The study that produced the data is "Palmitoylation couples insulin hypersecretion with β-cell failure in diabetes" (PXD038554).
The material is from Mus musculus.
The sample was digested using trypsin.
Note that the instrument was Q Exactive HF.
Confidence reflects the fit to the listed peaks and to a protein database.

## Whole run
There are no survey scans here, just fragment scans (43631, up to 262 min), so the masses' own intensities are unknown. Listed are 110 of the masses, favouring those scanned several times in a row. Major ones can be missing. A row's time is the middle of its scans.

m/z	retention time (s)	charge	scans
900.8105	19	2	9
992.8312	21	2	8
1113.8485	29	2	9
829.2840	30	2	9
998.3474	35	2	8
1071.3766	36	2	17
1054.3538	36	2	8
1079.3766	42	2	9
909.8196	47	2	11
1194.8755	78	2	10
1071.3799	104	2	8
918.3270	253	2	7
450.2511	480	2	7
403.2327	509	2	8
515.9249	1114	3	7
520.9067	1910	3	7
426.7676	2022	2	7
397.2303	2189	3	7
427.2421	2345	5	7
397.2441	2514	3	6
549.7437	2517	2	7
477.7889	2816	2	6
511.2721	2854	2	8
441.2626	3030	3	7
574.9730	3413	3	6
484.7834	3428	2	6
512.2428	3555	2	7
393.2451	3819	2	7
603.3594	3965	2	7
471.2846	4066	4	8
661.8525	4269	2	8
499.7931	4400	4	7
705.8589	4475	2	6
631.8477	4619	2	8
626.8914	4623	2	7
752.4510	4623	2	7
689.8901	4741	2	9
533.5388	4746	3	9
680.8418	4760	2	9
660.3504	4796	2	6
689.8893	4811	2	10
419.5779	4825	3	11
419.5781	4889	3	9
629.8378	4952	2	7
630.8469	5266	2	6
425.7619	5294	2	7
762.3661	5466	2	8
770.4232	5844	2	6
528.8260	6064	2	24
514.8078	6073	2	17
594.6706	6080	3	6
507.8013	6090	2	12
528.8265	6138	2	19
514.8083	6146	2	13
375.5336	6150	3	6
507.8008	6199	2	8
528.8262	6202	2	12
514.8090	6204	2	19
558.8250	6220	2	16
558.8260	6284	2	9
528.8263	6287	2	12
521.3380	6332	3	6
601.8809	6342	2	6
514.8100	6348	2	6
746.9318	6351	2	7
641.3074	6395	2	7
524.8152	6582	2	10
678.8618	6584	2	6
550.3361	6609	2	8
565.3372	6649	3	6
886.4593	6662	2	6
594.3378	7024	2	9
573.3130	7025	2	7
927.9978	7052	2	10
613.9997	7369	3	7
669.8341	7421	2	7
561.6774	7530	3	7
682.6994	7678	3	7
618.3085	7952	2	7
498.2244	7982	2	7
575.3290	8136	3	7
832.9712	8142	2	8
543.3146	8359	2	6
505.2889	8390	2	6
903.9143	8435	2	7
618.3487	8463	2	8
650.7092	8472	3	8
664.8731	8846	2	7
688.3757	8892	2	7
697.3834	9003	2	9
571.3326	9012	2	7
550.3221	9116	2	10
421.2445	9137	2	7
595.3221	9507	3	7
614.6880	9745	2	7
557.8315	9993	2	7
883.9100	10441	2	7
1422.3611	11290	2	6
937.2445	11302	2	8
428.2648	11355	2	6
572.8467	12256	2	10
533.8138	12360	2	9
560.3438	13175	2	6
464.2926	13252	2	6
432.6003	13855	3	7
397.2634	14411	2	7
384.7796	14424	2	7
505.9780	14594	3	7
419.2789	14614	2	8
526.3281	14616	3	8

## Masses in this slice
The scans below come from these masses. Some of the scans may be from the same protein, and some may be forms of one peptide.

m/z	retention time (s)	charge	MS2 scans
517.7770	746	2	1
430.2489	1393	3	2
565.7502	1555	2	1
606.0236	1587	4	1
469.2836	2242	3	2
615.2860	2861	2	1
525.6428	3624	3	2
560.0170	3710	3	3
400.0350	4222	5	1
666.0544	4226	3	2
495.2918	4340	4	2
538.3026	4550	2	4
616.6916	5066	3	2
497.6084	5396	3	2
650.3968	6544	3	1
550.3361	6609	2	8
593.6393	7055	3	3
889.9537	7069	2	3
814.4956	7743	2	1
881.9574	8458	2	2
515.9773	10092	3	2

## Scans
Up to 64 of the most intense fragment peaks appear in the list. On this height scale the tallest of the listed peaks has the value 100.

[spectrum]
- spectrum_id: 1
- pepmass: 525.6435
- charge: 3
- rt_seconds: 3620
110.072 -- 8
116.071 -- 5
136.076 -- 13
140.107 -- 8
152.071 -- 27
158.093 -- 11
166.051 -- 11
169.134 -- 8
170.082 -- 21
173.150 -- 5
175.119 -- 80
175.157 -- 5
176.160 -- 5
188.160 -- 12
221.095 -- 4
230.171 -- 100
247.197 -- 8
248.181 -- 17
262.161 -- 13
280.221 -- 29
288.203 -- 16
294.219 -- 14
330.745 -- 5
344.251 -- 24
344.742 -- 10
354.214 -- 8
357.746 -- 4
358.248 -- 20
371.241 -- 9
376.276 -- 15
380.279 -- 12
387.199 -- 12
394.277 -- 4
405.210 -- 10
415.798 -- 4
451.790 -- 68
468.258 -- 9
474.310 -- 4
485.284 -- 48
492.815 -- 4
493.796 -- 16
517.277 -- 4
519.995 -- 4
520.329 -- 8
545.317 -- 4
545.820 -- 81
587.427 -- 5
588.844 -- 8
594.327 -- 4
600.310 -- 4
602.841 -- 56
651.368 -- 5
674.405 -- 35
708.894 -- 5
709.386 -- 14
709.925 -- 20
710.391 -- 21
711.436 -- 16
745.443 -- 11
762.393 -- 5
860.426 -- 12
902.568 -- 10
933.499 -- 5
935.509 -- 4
Peaks accounted for: 175.119: y1 +R, 371.241: y3 +PV, 485.284: y4 +N, 600.310: y5 +D, 860.426: y7 +PY, 587.427: b1 +[TMT6plex]-K[TMT6plex], 294.219: b1 2+, 358.248: b2 2+ +Q, 545.820: b5 2+ +PYD, 602.841: b6 2+ +N, 651.368: b7 2+ +P, 158.093: y1-NH3, 354.214: y3-NH3, 468.258: y4-NH3, 594.327: b6-NH3 2+, 136.076: Y immonium, 230.171: intact tag
Candidate: [TMT6plex]-K[TMT6plex]QPYDNPVR (very strong, 99%)
Protein: Transmembrane 9 superfamily member 4 (Tm9sf4, Q8BH24)

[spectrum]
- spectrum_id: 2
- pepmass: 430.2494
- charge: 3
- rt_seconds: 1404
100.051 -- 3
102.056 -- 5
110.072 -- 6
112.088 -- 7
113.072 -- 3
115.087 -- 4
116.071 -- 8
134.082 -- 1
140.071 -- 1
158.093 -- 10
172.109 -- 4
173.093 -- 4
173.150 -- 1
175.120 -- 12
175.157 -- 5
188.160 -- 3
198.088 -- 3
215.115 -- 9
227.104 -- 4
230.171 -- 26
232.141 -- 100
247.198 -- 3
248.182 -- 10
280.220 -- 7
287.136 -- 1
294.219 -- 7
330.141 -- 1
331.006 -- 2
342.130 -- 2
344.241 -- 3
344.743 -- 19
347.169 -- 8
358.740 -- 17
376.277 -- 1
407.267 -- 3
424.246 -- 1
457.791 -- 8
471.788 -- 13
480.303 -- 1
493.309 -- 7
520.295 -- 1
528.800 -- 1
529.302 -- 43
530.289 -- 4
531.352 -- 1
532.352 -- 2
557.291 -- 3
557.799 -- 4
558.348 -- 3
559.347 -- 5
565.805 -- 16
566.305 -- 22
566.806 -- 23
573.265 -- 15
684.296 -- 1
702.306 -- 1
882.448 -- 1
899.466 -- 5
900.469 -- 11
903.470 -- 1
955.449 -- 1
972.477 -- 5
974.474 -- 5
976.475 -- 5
Peaks accounted for: 175.120: y1 +R, 232.141: y2 +G, 347.169: y3 +D, 573.265: y5 +PE, 287.136: y5 2+, 702.306: y6 +E, 294.219: b1 2+ +[TMT6plex]-K[TMT6plex], 358.740: b2 2+ +E, 407.267: b3 2+ +P, 471.788: b4 2+ +E, 529.302: b5 2+ +D, 158.093: y1-NH3, 215.115: y2-NH3, 330.141: y3-NH3, 684.296: y6-H2O, 520.295: b5-H2O 2+, 424.246: precursor-H2O 3+, 227.104: int EP, 342.130: int PED, 102.056: E immonium, 112.088: R-NH3 immonium, 230.171: intact tag
Candidate: [TMT6plex]-K[TMT6plex]EPEDGR (very strong, 99%)

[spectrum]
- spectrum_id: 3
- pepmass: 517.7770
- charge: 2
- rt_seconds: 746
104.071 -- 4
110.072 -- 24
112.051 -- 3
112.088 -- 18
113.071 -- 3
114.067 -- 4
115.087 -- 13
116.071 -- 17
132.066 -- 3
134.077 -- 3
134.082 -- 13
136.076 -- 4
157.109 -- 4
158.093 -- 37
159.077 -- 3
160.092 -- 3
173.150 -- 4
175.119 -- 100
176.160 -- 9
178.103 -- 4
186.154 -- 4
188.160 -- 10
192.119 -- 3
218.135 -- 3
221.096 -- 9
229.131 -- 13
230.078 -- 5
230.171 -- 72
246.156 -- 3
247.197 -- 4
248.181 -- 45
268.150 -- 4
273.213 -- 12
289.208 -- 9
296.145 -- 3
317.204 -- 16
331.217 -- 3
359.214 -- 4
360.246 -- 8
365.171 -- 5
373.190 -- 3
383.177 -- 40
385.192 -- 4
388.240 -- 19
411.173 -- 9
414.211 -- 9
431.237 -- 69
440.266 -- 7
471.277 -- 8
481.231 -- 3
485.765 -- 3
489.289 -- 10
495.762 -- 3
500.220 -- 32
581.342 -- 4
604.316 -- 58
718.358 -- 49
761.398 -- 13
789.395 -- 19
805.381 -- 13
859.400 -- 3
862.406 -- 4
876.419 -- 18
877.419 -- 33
Peaks accounted for: 175.119: y1 +R, 246.156: y2 +A, 431.237: y4 +NA, 317.204: b1 +[TMT6plex]-S, 388.240: b2 +A, 489.289: b3 +T, 604.316: b4 +D, 718.358: b5 +N, 789.395: b6 +A, 157.109: y1-H2O, 158.093: y1-NH3, 229.131: y2-NH3, 414.211: y4-NH3, 471.277: b3-H2O, 289.208: a1, 360.246: a2, 761.398: a6, 230.078: int DN, 112.088: R-NH3 immonium, 230.171: intact tag
Candidate: [TMT6plex]-SATDNAAR (very strong, 99%)
Protein: NADH dehydrogenase [ubiquinone] iron-sulfur protein 8, mitochondrial (Ndufs8, Q8K3J1)

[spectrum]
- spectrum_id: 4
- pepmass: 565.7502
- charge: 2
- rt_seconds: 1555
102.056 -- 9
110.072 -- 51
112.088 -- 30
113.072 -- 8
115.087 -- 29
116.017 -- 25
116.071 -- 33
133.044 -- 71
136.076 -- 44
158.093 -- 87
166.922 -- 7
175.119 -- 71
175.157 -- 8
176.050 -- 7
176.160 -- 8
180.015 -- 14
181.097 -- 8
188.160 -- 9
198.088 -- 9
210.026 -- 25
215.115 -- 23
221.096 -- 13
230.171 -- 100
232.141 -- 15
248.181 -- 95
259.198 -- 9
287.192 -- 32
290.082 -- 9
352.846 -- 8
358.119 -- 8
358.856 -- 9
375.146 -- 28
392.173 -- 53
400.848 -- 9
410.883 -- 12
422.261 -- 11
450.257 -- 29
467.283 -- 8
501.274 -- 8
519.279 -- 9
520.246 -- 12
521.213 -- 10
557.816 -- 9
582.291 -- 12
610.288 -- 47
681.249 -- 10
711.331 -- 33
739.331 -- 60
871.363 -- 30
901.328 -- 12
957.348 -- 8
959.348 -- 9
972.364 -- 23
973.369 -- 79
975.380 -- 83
Peaks accounted for: 175.119: y1 +R, 232.141: y2 +G, 392.173: y3 +C[Carbamidomethyl], 521.213: y4 +E, 681.249: y5 +C[Carbamidomethyl], 287.192: b1 +[TMT6plex]-G, 450.257: b2 +Y, 610.288: b3 +C[Carbamidomethyl], 739.331: b4 +E, 158.093: y1-NH3, 215.115: y2-NH3, 375.146: y3-NH3, 259.198: a1, 422.261: a2, 582.291: a3, 711.331: a4, 102.056: E immonium, 112.088: R-NH3 immonium, 133.044: C(cam) immonium, 136.076: Y immonium, 230.171: intact tag
Candidate: [TMT6plex]-GYC[Carbamidomethyl]EC[Carbamidomethyl]GR (very strong, 99%)
Protein: Integrin beta-4 (Itgb4, A2A863)

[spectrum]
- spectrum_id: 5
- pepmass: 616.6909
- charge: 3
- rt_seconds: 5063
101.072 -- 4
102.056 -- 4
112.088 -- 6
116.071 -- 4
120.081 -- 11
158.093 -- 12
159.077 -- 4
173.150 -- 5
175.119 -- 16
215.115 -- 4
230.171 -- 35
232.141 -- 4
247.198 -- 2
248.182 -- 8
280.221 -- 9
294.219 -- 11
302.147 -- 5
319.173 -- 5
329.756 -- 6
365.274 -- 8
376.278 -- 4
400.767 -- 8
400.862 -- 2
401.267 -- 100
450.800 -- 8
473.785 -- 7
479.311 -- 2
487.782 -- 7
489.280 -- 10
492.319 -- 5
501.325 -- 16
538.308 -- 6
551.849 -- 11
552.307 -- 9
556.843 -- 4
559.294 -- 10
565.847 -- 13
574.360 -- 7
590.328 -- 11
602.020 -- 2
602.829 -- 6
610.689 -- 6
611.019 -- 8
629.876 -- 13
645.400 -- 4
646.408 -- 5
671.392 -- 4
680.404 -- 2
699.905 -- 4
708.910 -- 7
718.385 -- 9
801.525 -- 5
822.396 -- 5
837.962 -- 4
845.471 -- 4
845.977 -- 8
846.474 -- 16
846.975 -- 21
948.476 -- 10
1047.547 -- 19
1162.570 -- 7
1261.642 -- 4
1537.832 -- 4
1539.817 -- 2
Peaks accounted for: 175.119: y1 +R, 232.141: y2 +G, 319.173: y3 +S, 489.280: y5 +GL, 590.328: y6 +T, 718.385: y7 +Q, 948.476: y9 +TE, 1047.547: y10 +V, 1162.570: y11 +D, 1261.642: y12 +V, 294.219: b1 2+ +[TMT6plex]-K[TMT6plex], 801.525: b3 +VD, 401.267: b3 2+, 450.800: b4 2+ +V, 501.325: b5 2+ +T, 565.847: b6 2+ +E, 629.876: b7 2+ +Q, 680.404: b8 2+ +T, 708.910: b9 2+ +G, 158.093: y1-NH3, 215.115: y2-NH3, 302.147: y3-NH3, 492.319: b5-H2O 2+, 556.843: b6-H2O 2+, 671.392: b8-H2O 2+, 699.905: b9-H2O 2+, 610.689: precursor-H2O 3+, 611.019: precursor-NH3 3+, 159.077: int TG, 101.072: Q immonium, 102.056: E immonium, 112.088: R-NH3 immonium, 230.171: intact tag
Candidate: [TMT6plex]-K[TMT6plex]VDVTEQTGLSGR (very strong, 99%)
Protein: Thioredoxin-related transmembrane protein 1 (Tmx1, Q8VBT0)

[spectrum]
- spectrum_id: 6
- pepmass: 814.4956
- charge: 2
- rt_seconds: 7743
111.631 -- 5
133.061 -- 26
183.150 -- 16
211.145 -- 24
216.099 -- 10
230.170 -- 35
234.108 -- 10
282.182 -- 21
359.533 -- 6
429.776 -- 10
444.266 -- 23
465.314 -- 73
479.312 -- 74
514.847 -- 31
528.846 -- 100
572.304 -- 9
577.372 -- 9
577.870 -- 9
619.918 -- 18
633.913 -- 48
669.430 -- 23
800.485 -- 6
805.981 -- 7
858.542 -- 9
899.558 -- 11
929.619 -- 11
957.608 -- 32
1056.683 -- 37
Peaks accounted for: 133.061: y1 +N, 234.108: y2 +T, 572.304: y6, 444.266: b2 +[TMT6plex]-VD, 858.542: b4 +K[TMT6plex]G, 957.608: b5 +V, 1056.683: b6 +V, 528.846: b6 2+, 577.372: b7 2+ +P, 633.913: b8 2+ +L, 669.430: b9 2+ +A, 216.099: y2-H2O, 929.619: a5, 805.981: precursor-NH3 2+, 183.150: int PL-CO, 211.145: int PL, 282.182: int PLA, 230.170: intact tag, 577.870: b7 2+ isotope
Candidate: [TMT6plex]-VDK[TMT6plex]GVVPLAGTN (very strong, 99%)
Protein: Fructose-bisphosphate aldolase A (Aldoa, P05064)

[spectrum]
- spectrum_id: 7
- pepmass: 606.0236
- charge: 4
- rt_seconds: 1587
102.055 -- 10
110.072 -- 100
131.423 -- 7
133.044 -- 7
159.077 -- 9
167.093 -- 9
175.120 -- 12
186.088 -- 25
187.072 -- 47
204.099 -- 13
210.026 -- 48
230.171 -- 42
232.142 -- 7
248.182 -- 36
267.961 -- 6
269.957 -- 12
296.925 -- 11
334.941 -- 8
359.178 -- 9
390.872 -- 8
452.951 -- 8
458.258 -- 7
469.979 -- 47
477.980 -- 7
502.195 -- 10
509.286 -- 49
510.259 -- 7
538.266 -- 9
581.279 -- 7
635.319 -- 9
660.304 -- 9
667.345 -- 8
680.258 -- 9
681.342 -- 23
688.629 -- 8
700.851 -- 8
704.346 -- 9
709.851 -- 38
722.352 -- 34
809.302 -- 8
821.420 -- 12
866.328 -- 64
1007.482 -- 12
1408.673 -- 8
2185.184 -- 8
Peaks accounted for: 175.120: y1 +R, 232.142: y2 +G, 680.258: y5 +C[Carbamidomethyl]QC[Carbamidomethyl], 809.302: y6 +E, 866.328: y7 +G, 502.195: y8 2+ +H, 660.304: b4, 509.286: b5 2+ +K[TMT6plex], 681.342: b8 2+ +PC[Carbamidomethyl]S, 709.851: b9 2+ +G, 538.266: b11 3+ +HG, 581.279: b12 3+ +E, 700.851: b9-H2O 2+, 159.077: int GE-CO, 187.072: int GE, 102.055: E immonium, 110.072: H immonium, 133.044: C(cam) immonium, 230.171: intact tag
Candidate: [TMT6plex]-EGEDK[TMT6plex]PC[Carbamidomethyl]SGHGEC[Carbamidomethyl]QC[Carbamidomethyl]GR (very strong, 99%)
Protein: Integrin beta-4 (Itgb4, A2A863)

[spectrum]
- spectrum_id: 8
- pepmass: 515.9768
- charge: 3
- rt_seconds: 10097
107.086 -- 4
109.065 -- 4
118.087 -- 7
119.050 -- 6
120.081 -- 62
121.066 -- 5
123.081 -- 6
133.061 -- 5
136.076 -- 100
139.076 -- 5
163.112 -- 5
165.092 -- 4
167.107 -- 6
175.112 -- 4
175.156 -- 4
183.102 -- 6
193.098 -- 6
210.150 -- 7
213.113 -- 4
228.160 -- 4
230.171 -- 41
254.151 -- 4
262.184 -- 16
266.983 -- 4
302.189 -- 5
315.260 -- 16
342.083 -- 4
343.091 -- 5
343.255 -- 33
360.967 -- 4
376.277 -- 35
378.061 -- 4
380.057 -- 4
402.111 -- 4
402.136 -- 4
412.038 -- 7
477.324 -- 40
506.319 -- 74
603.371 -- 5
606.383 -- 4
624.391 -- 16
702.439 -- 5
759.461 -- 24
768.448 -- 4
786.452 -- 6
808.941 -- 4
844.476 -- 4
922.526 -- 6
Peaks accounted for: 376.277: y1 +K[TMT6plex], 477.324: y2 +T, 624.391: y3 +F, 844.476: y5 +GY, 343.255: b1 +[TMT6plex]-I, 506.319: b2 +Y, 603.371: b3 +P, 702.439: b4 +V, 759.461: b5 +G, 922.526: b6 +Y, 606.383: y3-H2O, 315.260: a1, 254.151: int PVG, 120.081: F immonium, 136.076: Y immonium, 230.171: intact tag
Candidate: [TMT6plex]-IYPVGYFTK[TMT6plex] (very strong, 99%)

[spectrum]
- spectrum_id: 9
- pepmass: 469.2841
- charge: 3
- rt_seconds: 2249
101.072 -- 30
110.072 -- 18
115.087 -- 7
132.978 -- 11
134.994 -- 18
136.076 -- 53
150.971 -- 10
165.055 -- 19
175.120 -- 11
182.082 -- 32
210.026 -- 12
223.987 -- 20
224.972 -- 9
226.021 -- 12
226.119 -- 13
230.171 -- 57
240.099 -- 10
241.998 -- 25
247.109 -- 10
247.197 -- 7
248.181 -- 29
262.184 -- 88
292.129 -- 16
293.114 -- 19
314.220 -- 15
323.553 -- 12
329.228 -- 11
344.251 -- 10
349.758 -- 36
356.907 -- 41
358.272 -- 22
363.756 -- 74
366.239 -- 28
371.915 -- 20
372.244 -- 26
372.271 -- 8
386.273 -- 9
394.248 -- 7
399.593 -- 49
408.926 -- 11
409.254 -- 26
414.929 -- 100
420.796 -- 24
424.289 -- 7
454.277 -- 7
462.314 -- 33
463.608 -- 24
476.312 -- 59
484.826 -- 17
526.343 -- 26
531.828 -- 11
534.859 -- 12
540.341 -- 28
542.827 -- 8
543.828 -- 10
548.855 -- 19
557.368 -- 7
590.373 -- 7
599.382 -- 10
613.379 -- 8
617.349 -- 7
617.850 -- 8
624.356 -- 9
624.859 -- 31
Peaks accounted for: 182.082: y1 +Y, 386.273: b1 +[TMT6plex]-R, 372.271: b2 2+ +K[TMT6plex], 420.796: b3 2+ +P, 484.826: b4 2+ +Q, 548.855: b5 2+ +Q, 292.129: y2-H2O, 293.114: y2-NH3, 363.756: b2-NH3 2+, 476.312: b4-NH3 2+, 540.341: b5-NH3 2+, 463.608: precursor-NH3 3+, 101.072: Q immonium, 136.076: Y immonium, 230.171: intact tag
Candidate: [TMT6plex]-RK[TMT6plex]PQQQY (very strong, 98%)
Protein: Thioredoxin-related transmembrane protein 1 (Tmx1, Q8VBT0)

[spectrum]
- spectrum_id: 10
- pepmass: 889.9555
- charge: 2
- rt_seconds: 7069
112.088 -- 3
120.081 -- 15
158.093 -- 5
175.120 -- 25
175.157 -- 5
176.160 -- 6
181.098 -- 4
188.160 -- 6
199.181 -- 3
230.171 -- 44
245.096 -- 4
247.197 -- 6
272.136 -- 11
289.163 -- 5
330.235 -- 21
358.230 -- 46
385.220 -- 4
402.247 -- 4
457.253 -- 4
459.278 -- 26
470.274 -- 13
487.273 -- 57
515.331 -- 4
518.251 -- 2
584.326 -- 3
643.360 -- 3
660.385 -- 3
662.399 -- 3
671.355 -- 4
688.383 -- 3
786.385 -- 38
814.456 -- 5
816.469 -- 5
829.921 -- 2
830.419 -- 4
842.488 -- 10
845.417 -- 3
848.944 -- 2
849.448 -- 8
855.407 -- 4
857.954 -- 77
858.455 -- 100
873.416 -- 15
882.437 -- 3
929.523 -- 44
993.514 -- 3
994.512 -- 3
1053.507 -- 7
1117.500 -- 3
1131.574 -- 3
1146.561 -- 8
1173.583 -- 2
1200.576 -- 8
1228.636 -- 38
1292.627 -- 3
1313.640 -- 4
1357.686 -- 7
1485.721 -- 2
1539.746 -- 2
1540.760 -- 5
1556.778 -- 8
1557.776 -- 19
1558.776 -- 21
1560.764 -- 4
Peaks accounted for: 175.120: y1 +R, 289.163: y2 +N, 402.247: y3 +I, 515.331: y4 +I, 662.399: y5 +F, 993.514: y8 +SPM[Oxidation], 1292.627: y11 +PSD, 358.230: b1 +[TMT6plex]-Q, 487.273: b2 +E, 584.326: b3 +P, 671.355: b4 +S, 786.385: b5 +D, 873.416: b6 +S, 1117.500: b8 +PM[Oxidation], 158.093: y1-NH3, 272.136: y2-NH3, 385.220: y3-NH3, 842.488: y7-CH4SO, 929.523: y8-CH4SO, 1131.574: y10-CH4SO, 1228.636: y11-CH4SO, 1357.686: y12-CH4SO, 855.407: b6-H2O, 1053.507: b8-CH4SO, 1200.576: b9-CH4SO, 330.235: a1, 459.278: a2, 643.360: a4, 845.417: a6, 857.954: precursor-CH4SO 2+, 112.088: R-NH3 immonium, 120.081: F immonium, 230.171: intact tag, 858.455: precursor-CH4SO 2+ isotope, 994.512: y8 isotope
Candidate: [TMT6plex]-QEPSDSPM[Oxidation]FIINR (very strong, 99%)

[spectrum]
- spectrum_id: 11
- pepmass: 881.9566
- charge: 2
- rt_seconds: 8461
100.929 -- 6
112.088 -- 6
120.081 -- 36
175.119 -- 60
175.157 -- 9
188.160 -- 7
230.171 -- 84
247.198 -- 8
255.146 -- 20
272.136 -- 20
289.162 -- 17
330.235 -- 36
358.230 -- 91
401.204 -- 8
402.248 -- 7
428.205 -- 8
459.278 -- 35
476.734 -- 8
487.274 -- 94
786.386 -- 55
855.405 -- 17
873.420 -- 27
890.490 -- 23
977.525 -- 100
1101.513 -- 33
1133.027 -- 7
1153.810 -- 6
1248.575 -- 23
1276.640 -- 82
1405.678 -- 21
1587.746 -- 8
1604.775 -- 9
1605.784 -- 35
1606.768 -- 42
Relative to scan 10, the neutral mass is about 16.00 Da lighter. The peaks in common include that scan's b1, b2, b5, b6, y1, y2 and y3. Shifted by that mass: that scan's b8 to 1101.513, y8 to 977.525, y11 to 1276.640.
Peaks accounted for: 175.119: y1 +R, 289.162: y2 +N, 402.248: y3 +I, 890.490: y7, 977.525: y8 +S, 1276.640: y11 +PSD, 1405.678: y12 +E, 358.230: b1 +[TMT6plex]-Q, 487.274: b2 +E, 786.386: b5 +PSD, 873.420: b6 +S, 1101.513: b8 +PM, 1248.575: b9 +F, 272.136: y2-NH3, 855.405: b6-H2O, 330.235: a1, 459.278: a2, 112.088: R-NH3 immonium, 120.081: F immonium, 230.171: intact tag
Candidate: [TMT6plex]-QEPSDSPMFIINR (very strong, 99%)

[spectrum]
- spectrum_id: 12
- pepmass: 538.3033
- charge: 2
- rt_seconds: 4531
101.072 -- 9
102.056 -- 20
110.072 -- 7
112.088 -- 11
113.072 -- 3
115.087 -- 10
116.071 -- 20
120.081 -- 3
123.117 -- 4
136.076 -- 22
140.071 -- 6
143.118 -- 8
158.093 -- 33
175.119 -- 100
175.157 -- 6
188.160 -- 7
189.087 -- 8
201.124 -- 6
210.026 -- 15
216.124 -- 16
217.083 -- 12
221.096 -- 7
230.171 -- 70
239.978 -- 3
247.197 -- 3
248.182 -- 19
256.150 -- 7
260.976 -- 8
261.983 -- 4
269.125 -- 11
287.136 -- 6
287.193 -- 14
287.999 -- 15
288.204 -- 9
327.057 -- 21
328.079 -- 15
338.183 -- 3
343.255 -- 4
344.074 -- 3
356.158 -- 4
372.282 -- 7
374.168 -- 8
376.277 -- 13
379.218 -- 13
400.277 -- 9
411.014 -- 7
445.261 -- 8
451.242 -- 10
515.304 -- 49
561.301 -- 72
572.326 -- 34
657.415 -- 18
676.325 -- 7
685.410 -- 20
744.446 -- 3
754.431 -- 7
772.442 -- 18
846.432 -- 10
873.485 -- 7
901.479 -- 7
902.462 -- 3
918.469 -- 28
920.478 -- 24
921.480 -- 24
Peaks accounted for: 175.119: y1 +R, 561.301: y5, 676.325: y6 +D, 287.193: b1 +[TMT6plex]-G, 400.277: b2 +L, 515.304: b3 +D, 572.326: b4 +G, 685.410: b5 +L, 772.442: b6 +S, 901.479: b7 +E, 158.093: y1-NH3, 287.136: y2-NH3, 374.168: y3-NH3, 754.431: b6-H2O, 372.282: a2, 657.415: a5, 744.446: a6, 873.485: a7, 189.087: int SE-CO, 201.124: int LS, 217.083: int SE, 102.056: E immonium, 112.088: R-NH3 immonium, 230.171: intact tag
Candidate: [TMT6plex]-GLDGLSER (very strong, 99%)
Protein: Fructose-bisphosphate aldolase A (Aldoa, P05064) (or a close relative)

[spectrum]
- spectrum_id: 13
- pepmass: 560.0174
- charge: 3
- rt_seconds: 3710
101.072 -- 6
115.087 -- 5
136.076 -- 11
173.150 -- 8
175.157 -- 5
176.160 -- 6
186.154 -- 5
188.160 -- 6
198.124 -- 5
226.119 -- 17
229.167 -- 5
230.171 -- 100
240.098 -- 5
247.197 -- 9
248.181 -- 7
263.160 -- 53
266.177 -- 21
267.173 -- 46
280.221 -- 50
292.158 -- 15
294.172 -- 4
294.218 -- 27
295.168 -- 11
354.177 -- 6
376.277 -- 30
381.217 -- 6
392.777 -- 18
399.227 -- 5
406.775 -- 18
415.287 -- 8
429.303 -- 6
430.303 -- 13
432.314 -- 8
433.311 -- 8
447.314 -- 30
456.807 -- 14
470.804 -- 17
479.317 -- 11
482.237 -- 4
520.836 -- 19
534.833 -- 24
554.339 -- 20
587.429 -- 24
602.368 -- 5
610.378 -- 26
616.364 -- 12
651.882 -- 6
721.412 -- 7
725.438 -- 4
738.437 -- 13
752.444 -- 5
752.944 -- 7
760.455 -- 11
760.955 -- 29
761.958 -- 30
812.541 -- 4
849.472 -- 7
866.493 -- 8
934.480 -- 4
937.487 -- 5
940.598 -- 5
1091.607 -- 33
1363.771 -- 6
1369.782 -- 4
Peaks accounted for: 376.277: y1 +K[TMT6plex], 447.314: y2 +A, 610.378: y3 +Y, 738.437: y4 +Q, 866.493: y5 +Q, 1091.607: y7 +PQ, 587.429: b1 +[TMT6plex]-K[TMT6plex], 294.218: b1 2+, 812.541: b3 +PQ, 406.775: b3 2+, 940.598: b4 +Q, 470.804: b4 2+, 534.833: b5 2+ +Q, 616.364: b6 2+ +Y, 651.882: b7 2+ +A, 429.303: y2-H2O, 721.412: y4-NH3, 849.472: y5-NH3, 554.339: precursor-NH3 3+, 354.177: int PQQ, 482.237: int PQQQ, 101.072: Q immonium, 136.076: Y immonium, 230.171: intact tag
Candidate: [TMT6plex]-K[TMT6plex]PQQQYAK[TMT6plex] (very strong, 99%)
Protein: Thioredoxin-related transmembrane protein 1 (Tmx1, Q8VBT0)

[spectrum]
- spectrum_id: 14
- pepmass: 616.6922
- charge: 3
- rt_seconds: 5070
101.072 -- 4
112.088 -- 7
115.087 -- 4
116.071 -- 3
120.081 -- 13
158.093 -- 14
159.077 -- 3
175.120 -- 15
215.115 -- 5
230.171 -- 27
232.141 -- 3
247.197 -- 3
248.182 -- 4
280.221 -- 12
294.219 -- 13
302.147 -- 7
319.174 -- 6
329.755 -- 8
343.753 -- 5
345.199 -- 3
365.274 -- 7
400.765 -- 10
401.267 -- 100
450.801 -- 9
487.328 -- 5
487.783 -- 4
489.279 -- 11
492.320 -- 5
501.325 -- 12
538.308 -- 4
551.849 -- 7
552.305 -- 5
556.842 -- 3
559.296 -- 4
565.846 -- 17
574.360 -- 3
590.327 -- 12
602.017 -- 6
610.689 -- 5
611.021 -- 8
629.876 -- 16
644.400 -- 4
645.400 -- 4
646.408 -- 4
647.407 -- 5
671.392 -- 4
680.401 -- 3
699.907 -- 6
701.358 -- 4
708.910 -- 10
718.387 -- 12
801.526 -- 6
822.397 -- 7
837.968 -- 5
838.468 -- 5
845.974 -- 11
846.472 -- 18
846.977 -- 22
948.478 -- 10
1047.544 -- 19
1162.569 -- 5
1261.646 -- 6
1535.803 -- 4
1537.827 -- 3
The same precursor as scan 5 and at about the same time. The peaks in common include that scan's y3, y5, y6, y7, y9, y10, y11 and y12.
Peaks accounted for: 175.120: y1 +R, 232.141: y2 +G, 319.174: y3 +S, 489.279: y5 +GL, 590.327: y6 +T, 718.387: y7 +Q, 948.478: y9 +TE, 1047.544: y10 +V, 1162.569: y11 +D, 1261.646: y12 +V, 294.219: b1 2+ +[TMT6plex]-K[TMT6plex], 343.753: b2 2+ +V, 801.526: b3 +D, 401.267: b3 2+, 450.801: b4 2+ +V, 501.325: b5 2+ +T, 565.846: b6 2+ +E, 629.876: b7 2+ +Q, 680.401: b8 2+ +T, 708.910: b9 2+ +G, 158.093: y1-NH3, 215.115: y2-NH3, 302.147: y3-NH3, 701.358: y7-NH3, 492.320: b5-H2O 2+, 556.842: b6-H2O 2+, 671.392: b8-H2O 2+, 699.907: b9-H2O 2+, 610.689: precursor-H2O 3+, 611.021: precursor-NH3 3+, 159.077: int TG, 101.072: Q immonium, 112.088: R-NH3 immonium, 230.171: intact tag
Candidate: [TMT6plex]-K[TMT6plex]VDVTEQTGLSGR (very strong, 99%)
Protein: Thioredoxin-related transmembrane protein 1 (Tmx1, Q8VBT0)

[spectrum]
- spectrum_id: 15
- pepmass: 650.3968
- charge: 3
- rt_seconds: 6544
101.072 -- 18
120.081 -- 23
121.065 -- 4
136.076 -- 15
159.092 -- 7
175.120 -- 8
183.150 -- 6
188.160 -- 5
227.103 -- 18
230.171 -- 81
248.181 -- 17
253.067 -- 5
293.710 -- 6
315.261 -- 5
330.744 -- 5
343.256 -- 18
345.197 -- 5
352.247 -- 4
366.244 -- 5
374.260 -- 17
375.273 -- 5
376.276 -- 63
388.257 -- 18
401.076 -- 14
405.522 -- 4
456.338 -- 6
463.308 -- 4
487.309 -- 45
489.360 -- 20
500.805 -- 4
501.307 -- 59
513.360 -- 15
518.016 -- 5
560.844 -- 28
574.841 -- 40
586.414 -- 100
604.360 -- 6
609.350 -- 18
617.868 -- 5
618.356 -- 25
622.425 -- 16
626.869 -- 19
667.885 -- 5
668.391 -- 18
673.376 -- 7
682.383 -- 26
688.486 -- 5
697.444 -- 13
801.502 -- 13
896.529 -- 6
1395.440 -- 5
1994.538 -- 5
Peaks accounted for: 376.276: y1 +K[TMT6plex], 489.360: y2 +L, 586.414: y3 +P, 293.710: y3 2+, 801.502: y5 +SQ, 388.257: b3 2+ +[TMT6plex]-K[TMT6plex]TS, 501.307: b5 2+ +PE, 574.841: b6 2+ +F, 618.356: b7 2+ +S, 682.383: b8 2+ +Q, 697.444: y4-NH3, 609.350: b7-H2O 2+, 673.376: b8-H2O 2+, 227.103: int PE, 101.072: Q immonium, 120.081: F immonium, 230.171: intact tag
Candidate: [TMT6plex]-K[TMT6plex]TSPEFSQPLK[TMT6plex] (very strong, 99%)
Protein: Thioredoxin-related transmembrane protein 1 (Tmx1, Q8VBT0)

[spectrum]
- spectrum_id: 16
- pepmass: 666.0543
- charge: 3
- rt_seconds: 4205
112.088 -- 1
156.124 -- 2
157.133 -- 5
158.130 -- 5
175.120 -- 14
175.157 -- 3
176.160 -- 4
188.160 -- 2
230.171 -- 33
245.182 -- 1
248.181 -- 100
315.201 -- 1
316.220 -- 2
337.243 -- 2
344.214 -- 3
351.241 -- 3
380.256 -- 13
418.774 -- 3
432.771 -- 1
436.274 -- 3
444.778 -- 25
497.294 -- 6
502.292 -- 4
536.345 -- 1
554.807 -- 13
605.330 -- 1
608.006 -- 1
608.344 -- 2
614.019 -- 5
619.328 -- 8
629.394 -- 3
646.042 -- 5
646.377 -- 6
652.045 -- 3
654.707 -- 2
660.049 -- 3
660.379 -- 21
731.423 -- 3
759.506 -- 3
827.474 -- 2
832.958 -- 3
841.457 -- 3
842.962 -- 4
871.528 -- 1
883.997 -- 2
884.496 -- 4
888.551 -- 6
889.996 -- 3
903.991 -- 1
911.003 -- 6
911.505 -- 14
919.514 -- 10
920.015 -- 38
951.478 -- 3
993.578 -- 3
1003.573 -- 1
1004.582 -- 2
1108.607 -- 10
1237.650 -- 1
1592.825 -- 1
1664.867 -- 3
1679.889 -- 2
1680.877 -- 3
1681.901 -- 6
Peaks accounted for: 175.120: y1 +R, 759.506: y4 +INK[TMT6plex], 380.256: y4 2+, 888.551: y5 +E, 444.778: y5 2+, 1003.573: y6 +D, 502.292: y6 2+, 344.214: b1 +[TMT6plex]-N, 351.241: b2 2+ +K[TMT6plex], 432.771: b3 2+ +Y, 993.578: b4 +E, 497.294: b4 2+, 1108.607: b5 +D, 554.807: b5 2+, 1237.650: b6 +E, 619.328: b6 2+, 629.394: y3-NH3, 315.201: y3-NH3 2+, 871.528: y5-NH3, 316.220: a1, 660.049: precursor-H2O 3+, 660.379: precursor-NH3 3+, 112.088: R-NH3 immonium, 230.171: intact tag
Candidate: [TMT6plex]-NK[TMT6plex]YEDEINK[TMT6plex]R (very strong, 99%)

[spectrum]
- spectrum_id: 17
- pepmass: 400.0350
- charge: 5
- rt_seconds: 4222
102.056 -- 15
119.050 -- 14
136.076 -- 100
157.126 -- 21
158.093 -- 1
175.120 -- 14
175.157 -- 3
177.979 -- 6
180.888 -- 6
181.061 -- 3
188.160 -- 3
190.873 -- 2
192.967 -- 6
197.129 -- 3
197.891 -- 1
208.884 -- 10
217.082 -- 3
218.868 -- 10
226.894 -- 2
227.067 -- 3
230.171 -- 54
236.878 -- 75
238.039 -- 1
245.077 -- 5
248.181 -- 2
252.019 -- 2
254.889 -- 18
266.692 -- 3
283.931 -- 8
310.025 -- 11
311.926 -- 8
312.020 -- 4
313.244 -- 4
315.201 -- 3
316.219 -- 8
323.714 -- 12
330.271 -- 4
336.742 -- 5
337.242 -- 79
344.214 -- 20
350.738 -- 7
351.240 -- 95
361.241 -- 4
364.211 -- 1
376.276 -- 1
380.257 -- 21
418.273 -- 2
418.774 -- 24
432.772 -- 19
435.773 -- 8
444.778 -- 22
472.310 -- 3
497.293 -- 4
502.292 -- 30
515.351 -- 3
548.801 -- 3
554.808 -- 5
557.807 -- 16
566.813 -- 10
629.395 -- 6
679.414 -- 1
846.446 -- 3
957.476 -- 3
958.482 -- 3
Same neutral mass as scan 16, in a different charge state and at about the same time. Shared peaks include scan 16's b2 2+, b3 2+, b4 2+, b5 2+, y1, y4 2+, y5 2+ and y6 2+.
Peaks accounted for: 175.120: y1 +R, 266.692: y2 2+ +K[TMT6plex], 323.714: y3 2+ +N, 380.257: y4 2+ +I, 444.778: y5 2+ +E, 502.292: y6 2+ +D, 566.813: y7 2+ +E, 344.214: b1 +[TMT6plex]-N, 351.240: b2 2+ +K[TMT6plex], 432.772: b3 2+ +Y, 497.293: b4 2+ +E, 554.808: b5 2+ +D, 158.093: y1-NH3, 515.351: y2-NH3, 629.395: y3-NH3, 315.201: y3-NH3 2+, 435.773: y5-H2O 2+, 557.807: y7-H2O 2+, 316.219: a1, 217.082: int ED-CO, 227.067: int ED-H2O, 245.077: int ED, 472.310: int NK[TMT6plex], 102.056: E immonium, 136.076: Y immonium, 230.171: intact tag
Candidate: [TMT6plex]-NK[TMT6plex]YEDEINK[TMT6plex]R (very strong, 99%)

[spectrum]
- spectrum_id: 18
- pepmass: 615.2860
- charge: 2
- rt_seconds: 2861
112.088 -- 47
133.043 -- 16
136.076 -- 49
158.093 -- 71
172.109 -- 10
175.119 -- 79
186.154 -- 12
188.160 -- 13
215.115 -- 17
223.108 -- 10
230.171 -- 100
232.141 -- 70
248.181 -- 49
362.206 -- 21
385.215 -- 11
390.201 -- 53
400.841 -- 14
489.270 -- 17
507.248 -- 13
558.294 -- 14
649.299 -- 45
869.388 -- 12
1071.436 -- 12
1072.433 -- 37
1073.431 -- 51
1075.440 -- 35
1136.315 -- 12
Peaks accounted for: 175.119: y1 +R, 232.141: y2 +G, 390.201: b1 +[TMT6plex]-C[Carbamidomethyl], 489.270: b2 +V, 649.299: b3 +C[Carbamidomethyl], 869.388: b5 +YG, 158.093: y1-NH3, 215.115: y2-NH3, 362.206: a1, 112.088: R-NH3 immonium, 133.043: C(cam) immonium, 136.076: Y immonium, 230.171: intact tag
Candidate: [TMT6plex]-C[Carbamidomethyl]VC[Carbamidomethyl]YGEGR (very strong, 99%)
Protein: Integrin beta-4 (Itgb4, A2A863)

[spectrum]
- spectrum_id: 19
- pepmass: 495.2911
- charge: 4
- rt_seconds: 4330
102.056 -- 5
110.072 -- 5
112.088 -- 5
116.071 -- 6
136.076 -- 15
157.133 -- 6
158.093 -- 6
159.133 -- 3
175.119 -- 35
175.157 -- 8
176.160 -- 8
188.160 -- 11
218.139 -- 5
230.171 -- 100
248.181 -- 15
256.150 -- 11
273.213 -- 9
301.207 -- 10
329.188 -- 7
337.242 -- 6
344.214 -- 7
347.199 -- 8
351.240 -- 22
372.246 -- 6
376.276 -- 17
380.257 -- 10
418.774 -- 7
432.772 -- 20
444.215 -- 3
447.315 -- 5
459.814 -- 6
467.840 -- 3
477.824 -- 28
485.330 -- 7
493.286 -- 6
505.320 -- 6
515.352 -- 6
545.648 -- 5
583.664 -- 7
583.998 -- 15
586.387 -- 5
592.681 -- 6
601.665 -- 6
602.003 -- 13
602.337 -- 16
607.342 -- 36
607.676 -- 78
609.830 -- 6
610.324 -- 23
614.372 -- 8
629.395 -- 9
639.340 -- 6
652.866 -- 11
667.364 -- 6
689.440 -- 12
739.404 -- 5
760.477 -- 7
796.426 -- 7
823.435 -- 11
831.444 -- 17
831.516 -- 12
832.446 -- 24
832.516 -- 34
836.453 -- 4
Relative to scan 17, this peptide measures about 18.00 Da lighter. The peaks in common include that scan's b1, b2 2+, b3 2+, y1 and y4 2+. Shifted by that mass, divided by the ion's charge: scan 17's y6 2+ to 493.286.
Peaks accounted for: 175.119: y1 +R, 380.257: y4 2+ +INK[TMT6plex], 493.286: y6 2+ +D[Dehydrated]E, 639.340: y8 2+ +YE, 545.648: y9 3+ +K[TMT6plex], 344.214: b1 +[TMT6plex]-N, 351.240: b2 2+ +K[TMT6plex], 432.772: b3 2+ +Y, 610.324: b6 2+ +ED[Dehydrated]E, 158.093: y1-NH3, 515.352: y2-NH3, 629.395: y3-NH3, 102.056: E immonium, 112.088: R-NH3 immonium, 136.076: Y immonium, 230.171: intact tag
Candidate: [TMT6plex]-NK[TMT6plex]YED[Dehydrated]EINK[TMT6plex]R (weak, 60%); or [TMT6plex]-NK[TMT6plex]YEDE[Dehydrated]INK[TMT6plex]R (very weak, 25%)

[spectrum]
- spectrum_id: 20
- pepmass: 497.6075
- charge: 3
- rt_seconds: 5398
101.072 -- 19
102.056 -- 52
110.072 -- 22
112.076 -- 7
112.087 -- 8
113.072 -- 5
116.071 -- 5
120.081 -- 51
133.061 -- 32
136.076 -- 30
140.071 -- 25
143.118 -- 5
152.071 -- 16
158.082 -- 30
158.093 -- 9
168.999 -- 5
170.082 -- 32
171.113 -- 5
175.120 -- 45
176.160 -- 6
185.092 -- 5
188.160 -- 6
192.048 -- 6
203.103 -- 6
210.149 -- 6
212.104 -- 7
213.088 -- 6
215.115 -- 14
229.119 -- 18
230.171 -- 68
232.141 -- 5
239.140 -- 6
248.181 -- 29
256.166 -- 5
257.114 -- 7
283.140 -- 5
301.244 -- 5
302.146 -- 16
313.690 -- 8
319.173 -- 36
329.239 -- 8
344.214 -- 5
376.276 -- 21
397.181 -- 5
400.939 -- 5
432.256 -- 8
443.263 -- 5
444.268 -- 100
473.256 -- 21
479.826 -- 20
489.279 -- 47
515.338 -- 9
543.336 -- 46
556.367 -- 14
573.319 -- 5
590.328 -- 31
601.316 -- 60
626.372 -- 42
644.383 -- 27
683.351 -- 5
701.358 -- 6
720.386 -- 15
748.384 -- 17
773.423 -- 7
Relative to scan 5, the neutral mass is about 357.25 Da lighter. The peaks in common include that scan's y1, y2, y3, y5 and y6. Shifted by that mass: that scan's b3 to 444.268 (b2 here).
Peaks accounted for: 175.120: y1 +R, 232.141: y2 +G, 319.173: y3 +S, 432.256: y4 +L, 489.279: y5 +G, 590.328: y6 +T, 329.239: b1 +[TMT6plex]-V, 444.268: b2 +D, 543.336: b3 +V, 644.383: b4 +T, 773.423: b5 +E, 158.093: y1-NH3, 215.115: y2-NH3, 302.146: y3-NH3, 701.358: y7-NH3, 626.372: b4-H2O, 301.244: a1, 515.338: a3, 101.072: Q immonium, 102.056: E immonium, 112.087: R-NH3 immonium, 230.171: intact tag
Candidate: [TMT6plex]-VDVTEQTGLSGR (very strong, 99%)
Protein: Thioredoxin-related transmembrane protein 1 (Tmx1, Q8VBT0)

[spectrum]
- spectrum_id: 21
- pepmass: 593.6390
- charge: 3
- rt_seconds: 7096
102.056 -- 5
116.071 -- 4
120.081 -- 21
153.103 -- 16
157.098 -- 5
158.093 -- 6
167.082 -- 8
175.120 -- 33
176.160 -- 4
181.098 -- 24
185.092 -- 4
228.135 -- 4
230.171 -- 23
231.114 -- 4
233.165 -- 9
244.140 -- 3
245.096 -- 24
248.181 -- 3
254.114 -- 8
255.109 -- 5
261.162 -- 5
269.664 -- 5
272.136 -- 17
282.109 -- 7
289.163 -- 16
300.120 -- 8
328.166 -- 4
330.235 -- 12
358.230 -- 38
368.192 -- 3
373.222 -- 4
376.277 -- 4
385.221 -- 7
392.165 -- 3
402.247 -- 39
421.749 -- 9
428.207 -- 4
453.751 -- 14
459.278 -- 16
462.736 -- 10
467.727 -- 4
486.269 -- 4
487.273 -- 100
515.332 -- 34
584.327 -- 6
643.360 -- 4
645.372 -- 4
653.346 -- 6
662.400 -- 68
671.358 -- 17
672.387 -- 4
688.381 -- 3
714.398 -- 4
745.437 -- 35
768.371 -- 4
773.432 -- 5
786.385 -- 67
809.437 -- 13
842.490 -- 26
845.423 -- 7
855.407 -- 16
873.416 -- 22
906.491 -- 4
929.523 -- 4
The same neutral mass as scan 10, in a different charge state and at about the same time. Shared peaks include that scan's b4, b5, b6, y1, y2, y3, y4 and y5.
Peaks accounted for: 175.120: y1 +R, 289.163: y2 +N, 402.247: y3 +I, 515.332: y4 +I, 662.400: y5 +F, 809.437: y6 +M[Oxidation], 906.491: y7 +P, 453.751: y7 2+, 358.230: b1 +[TMT6plex]-Q, 487.273: b2 +E, 584.327: b3 +P, 671.358: b4 +S, 786.385: b5 +D, 873.416: b6 +S, 158.093: y1-NH3, 272.136: y2-NH3, 385.221: y3-NH3, 645.372: y5-NH3, 745.437: y6-CH4SO, 842.490: y7-CH4SO, 421.749: y7-CH4SO 2+, 929.523: y8-CH4SO, 653.346: b4-H2O, 768.371: b5-H2O, 855.407: b6-H2O, 330.235: a1, 459.278: a2, 643.360: a4, 845.423: a6, 157.098: int PS-CO, 167.082: int PS-H2O, 185.092: int PS, 228.135: int IN, 233.165: int FI-CO, 245.096: int PM[Oxidation], 261.162: int FI, 282.109: int PSD-H2O, 300.120: int PSD, 392.165: int PM[Oxidation]F, 102.056: E immonium, 120.081: F immonium, 230.171: intact tag
Candidate: [TMT6plex]-QEPSDSPM[Oxidation]FIINR (very strong, 99%)

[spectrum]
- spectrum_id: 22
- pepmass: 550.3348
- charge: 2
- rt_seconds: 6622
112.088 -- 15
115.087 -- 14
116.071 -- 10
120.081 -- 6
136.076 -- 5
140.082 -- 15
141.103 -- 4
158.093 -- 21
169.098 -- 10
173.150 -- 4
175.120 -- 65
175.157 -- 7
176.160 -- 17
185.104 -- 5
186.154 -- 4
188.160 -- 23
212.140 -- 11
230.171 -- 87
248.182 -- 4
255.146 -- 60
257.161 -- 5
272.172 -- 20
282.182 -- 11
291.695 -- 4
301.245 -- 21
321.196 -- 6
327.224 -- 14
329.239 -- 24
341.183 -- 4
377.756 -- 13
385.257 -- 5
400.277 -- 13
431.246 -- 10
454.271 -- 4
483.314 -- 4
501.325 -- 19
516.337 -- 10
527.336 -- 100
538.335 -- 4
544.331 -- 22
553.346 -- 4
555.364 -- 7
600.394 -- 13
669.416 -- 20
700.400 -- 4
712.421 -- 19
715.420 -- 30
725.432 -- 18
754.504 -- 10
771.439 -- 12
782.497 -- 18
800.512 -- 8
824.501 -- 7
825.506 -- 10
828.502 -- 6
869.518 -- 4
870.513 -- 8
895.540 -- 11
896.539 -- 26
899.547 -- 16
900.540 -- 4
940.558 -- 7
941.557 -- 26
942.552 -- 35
Peaks accounted for: no ion series assigned
Candidate: not identified

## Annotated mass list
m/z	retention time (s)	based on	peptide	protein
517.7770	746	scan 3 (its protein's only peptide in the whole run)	[TMT6plex]-SATDNAAR	Ndufs8 (rests on one peptide)
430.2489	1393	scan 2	[TMT6plex]-K[TMT6plex]EPEDGR	-
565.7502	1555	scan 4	[TMT6plex]-GYC[Carbamidomethyl]EC[Carbamidomethyl]GR	Itgb4
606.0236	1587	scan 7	[TMT6plex]-EGEDK[TMT6plex]PC[Carbamidomethyl]SGHGEC[Carbamidomethyl]QC[Carbamidomethyl]GR	Itgb4
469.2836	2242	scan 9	[TMT6plex]-RK[TMT6plex]PQQQY	Tmx1
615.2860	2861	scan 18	[TMT6plex]-C[Carbamidomethyl]VC[Carbamidomethyl]YGEGR	Itgb4
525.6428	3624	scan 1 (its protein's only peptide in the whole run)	[TMT6plex]-K[TMT6plex]QPYDNPVR	Tm9sf4 (rests on one peptide)
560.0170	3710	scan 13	[TMT6plex]-K[TMT6plex]PQQQYAK[TMT6plex]	Tmx1
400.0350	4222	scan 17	[TMT6plex]-NK[TMT6plex]YEDEINK[TMT6plex]R	-
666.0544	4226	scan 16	[TMT6plex]-NK[TMT6plex]YEDEINK[TMT6plex]R	-
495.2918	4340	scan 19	[TMT6plex]-NK[TMT6plex]YED[Dehydrated]EINK[TMT6plex]R (site uncertain)	-
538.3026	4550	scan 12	[TMT6plex]-GLDGLSER	Aldoa (or a close relative)
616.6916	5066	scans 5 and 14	[TMT6plex]-K[TMT6plex]VDVTEQTGLSGR	Tmx1
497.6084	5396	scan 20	[TMT6plex]-VDVTEQTGLSGR	Tmx1
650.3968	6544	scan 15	[TMT6plex]-K[TMT6plex]TSPEFSQPLK[TMT6plex]	Tmx1
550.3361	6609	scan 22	not assigned	-
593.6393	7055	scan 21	[TMT6plex]-QEPSDSPM[Oxidation]FIINR	-
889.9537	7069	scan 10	[TMT6plex]-QEPSDSPM[Oxidation]FIINR	-
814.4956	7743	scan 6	[TMT6plex]-VDK[TMT6plex]GVVPLAGTN	Aldoa
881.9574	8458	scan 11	[TMT6plex]-QEPSDSPMFIINR	-
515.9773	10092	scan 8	[TMT6plex]-IYPVGYFTK[TMT6plex]	-

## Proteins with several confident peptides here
- Scans 4, 7 and 18: 3 peptides of Integrin beta-4 (Itgb4, A2A863). These scans cover residues 508-532 and 596-602 of its 1818 residues.
- Scans 5, 9, 13, 14, 15 and 20: 5 peptides of Thioredoxin-related transmembrane protein 1 (Tmx1, Q8VBT0). These scans cover residues 82-94 and 212-231 of its 278 residues.
- Scans 6 and 12: 2 peptides of Fructose-bisphosphate aldolase A (Aldoa, P05064). These scans cover residues 109-120 and 127-134 of its 364 residues. 1 of the peptides could also come from a close relative.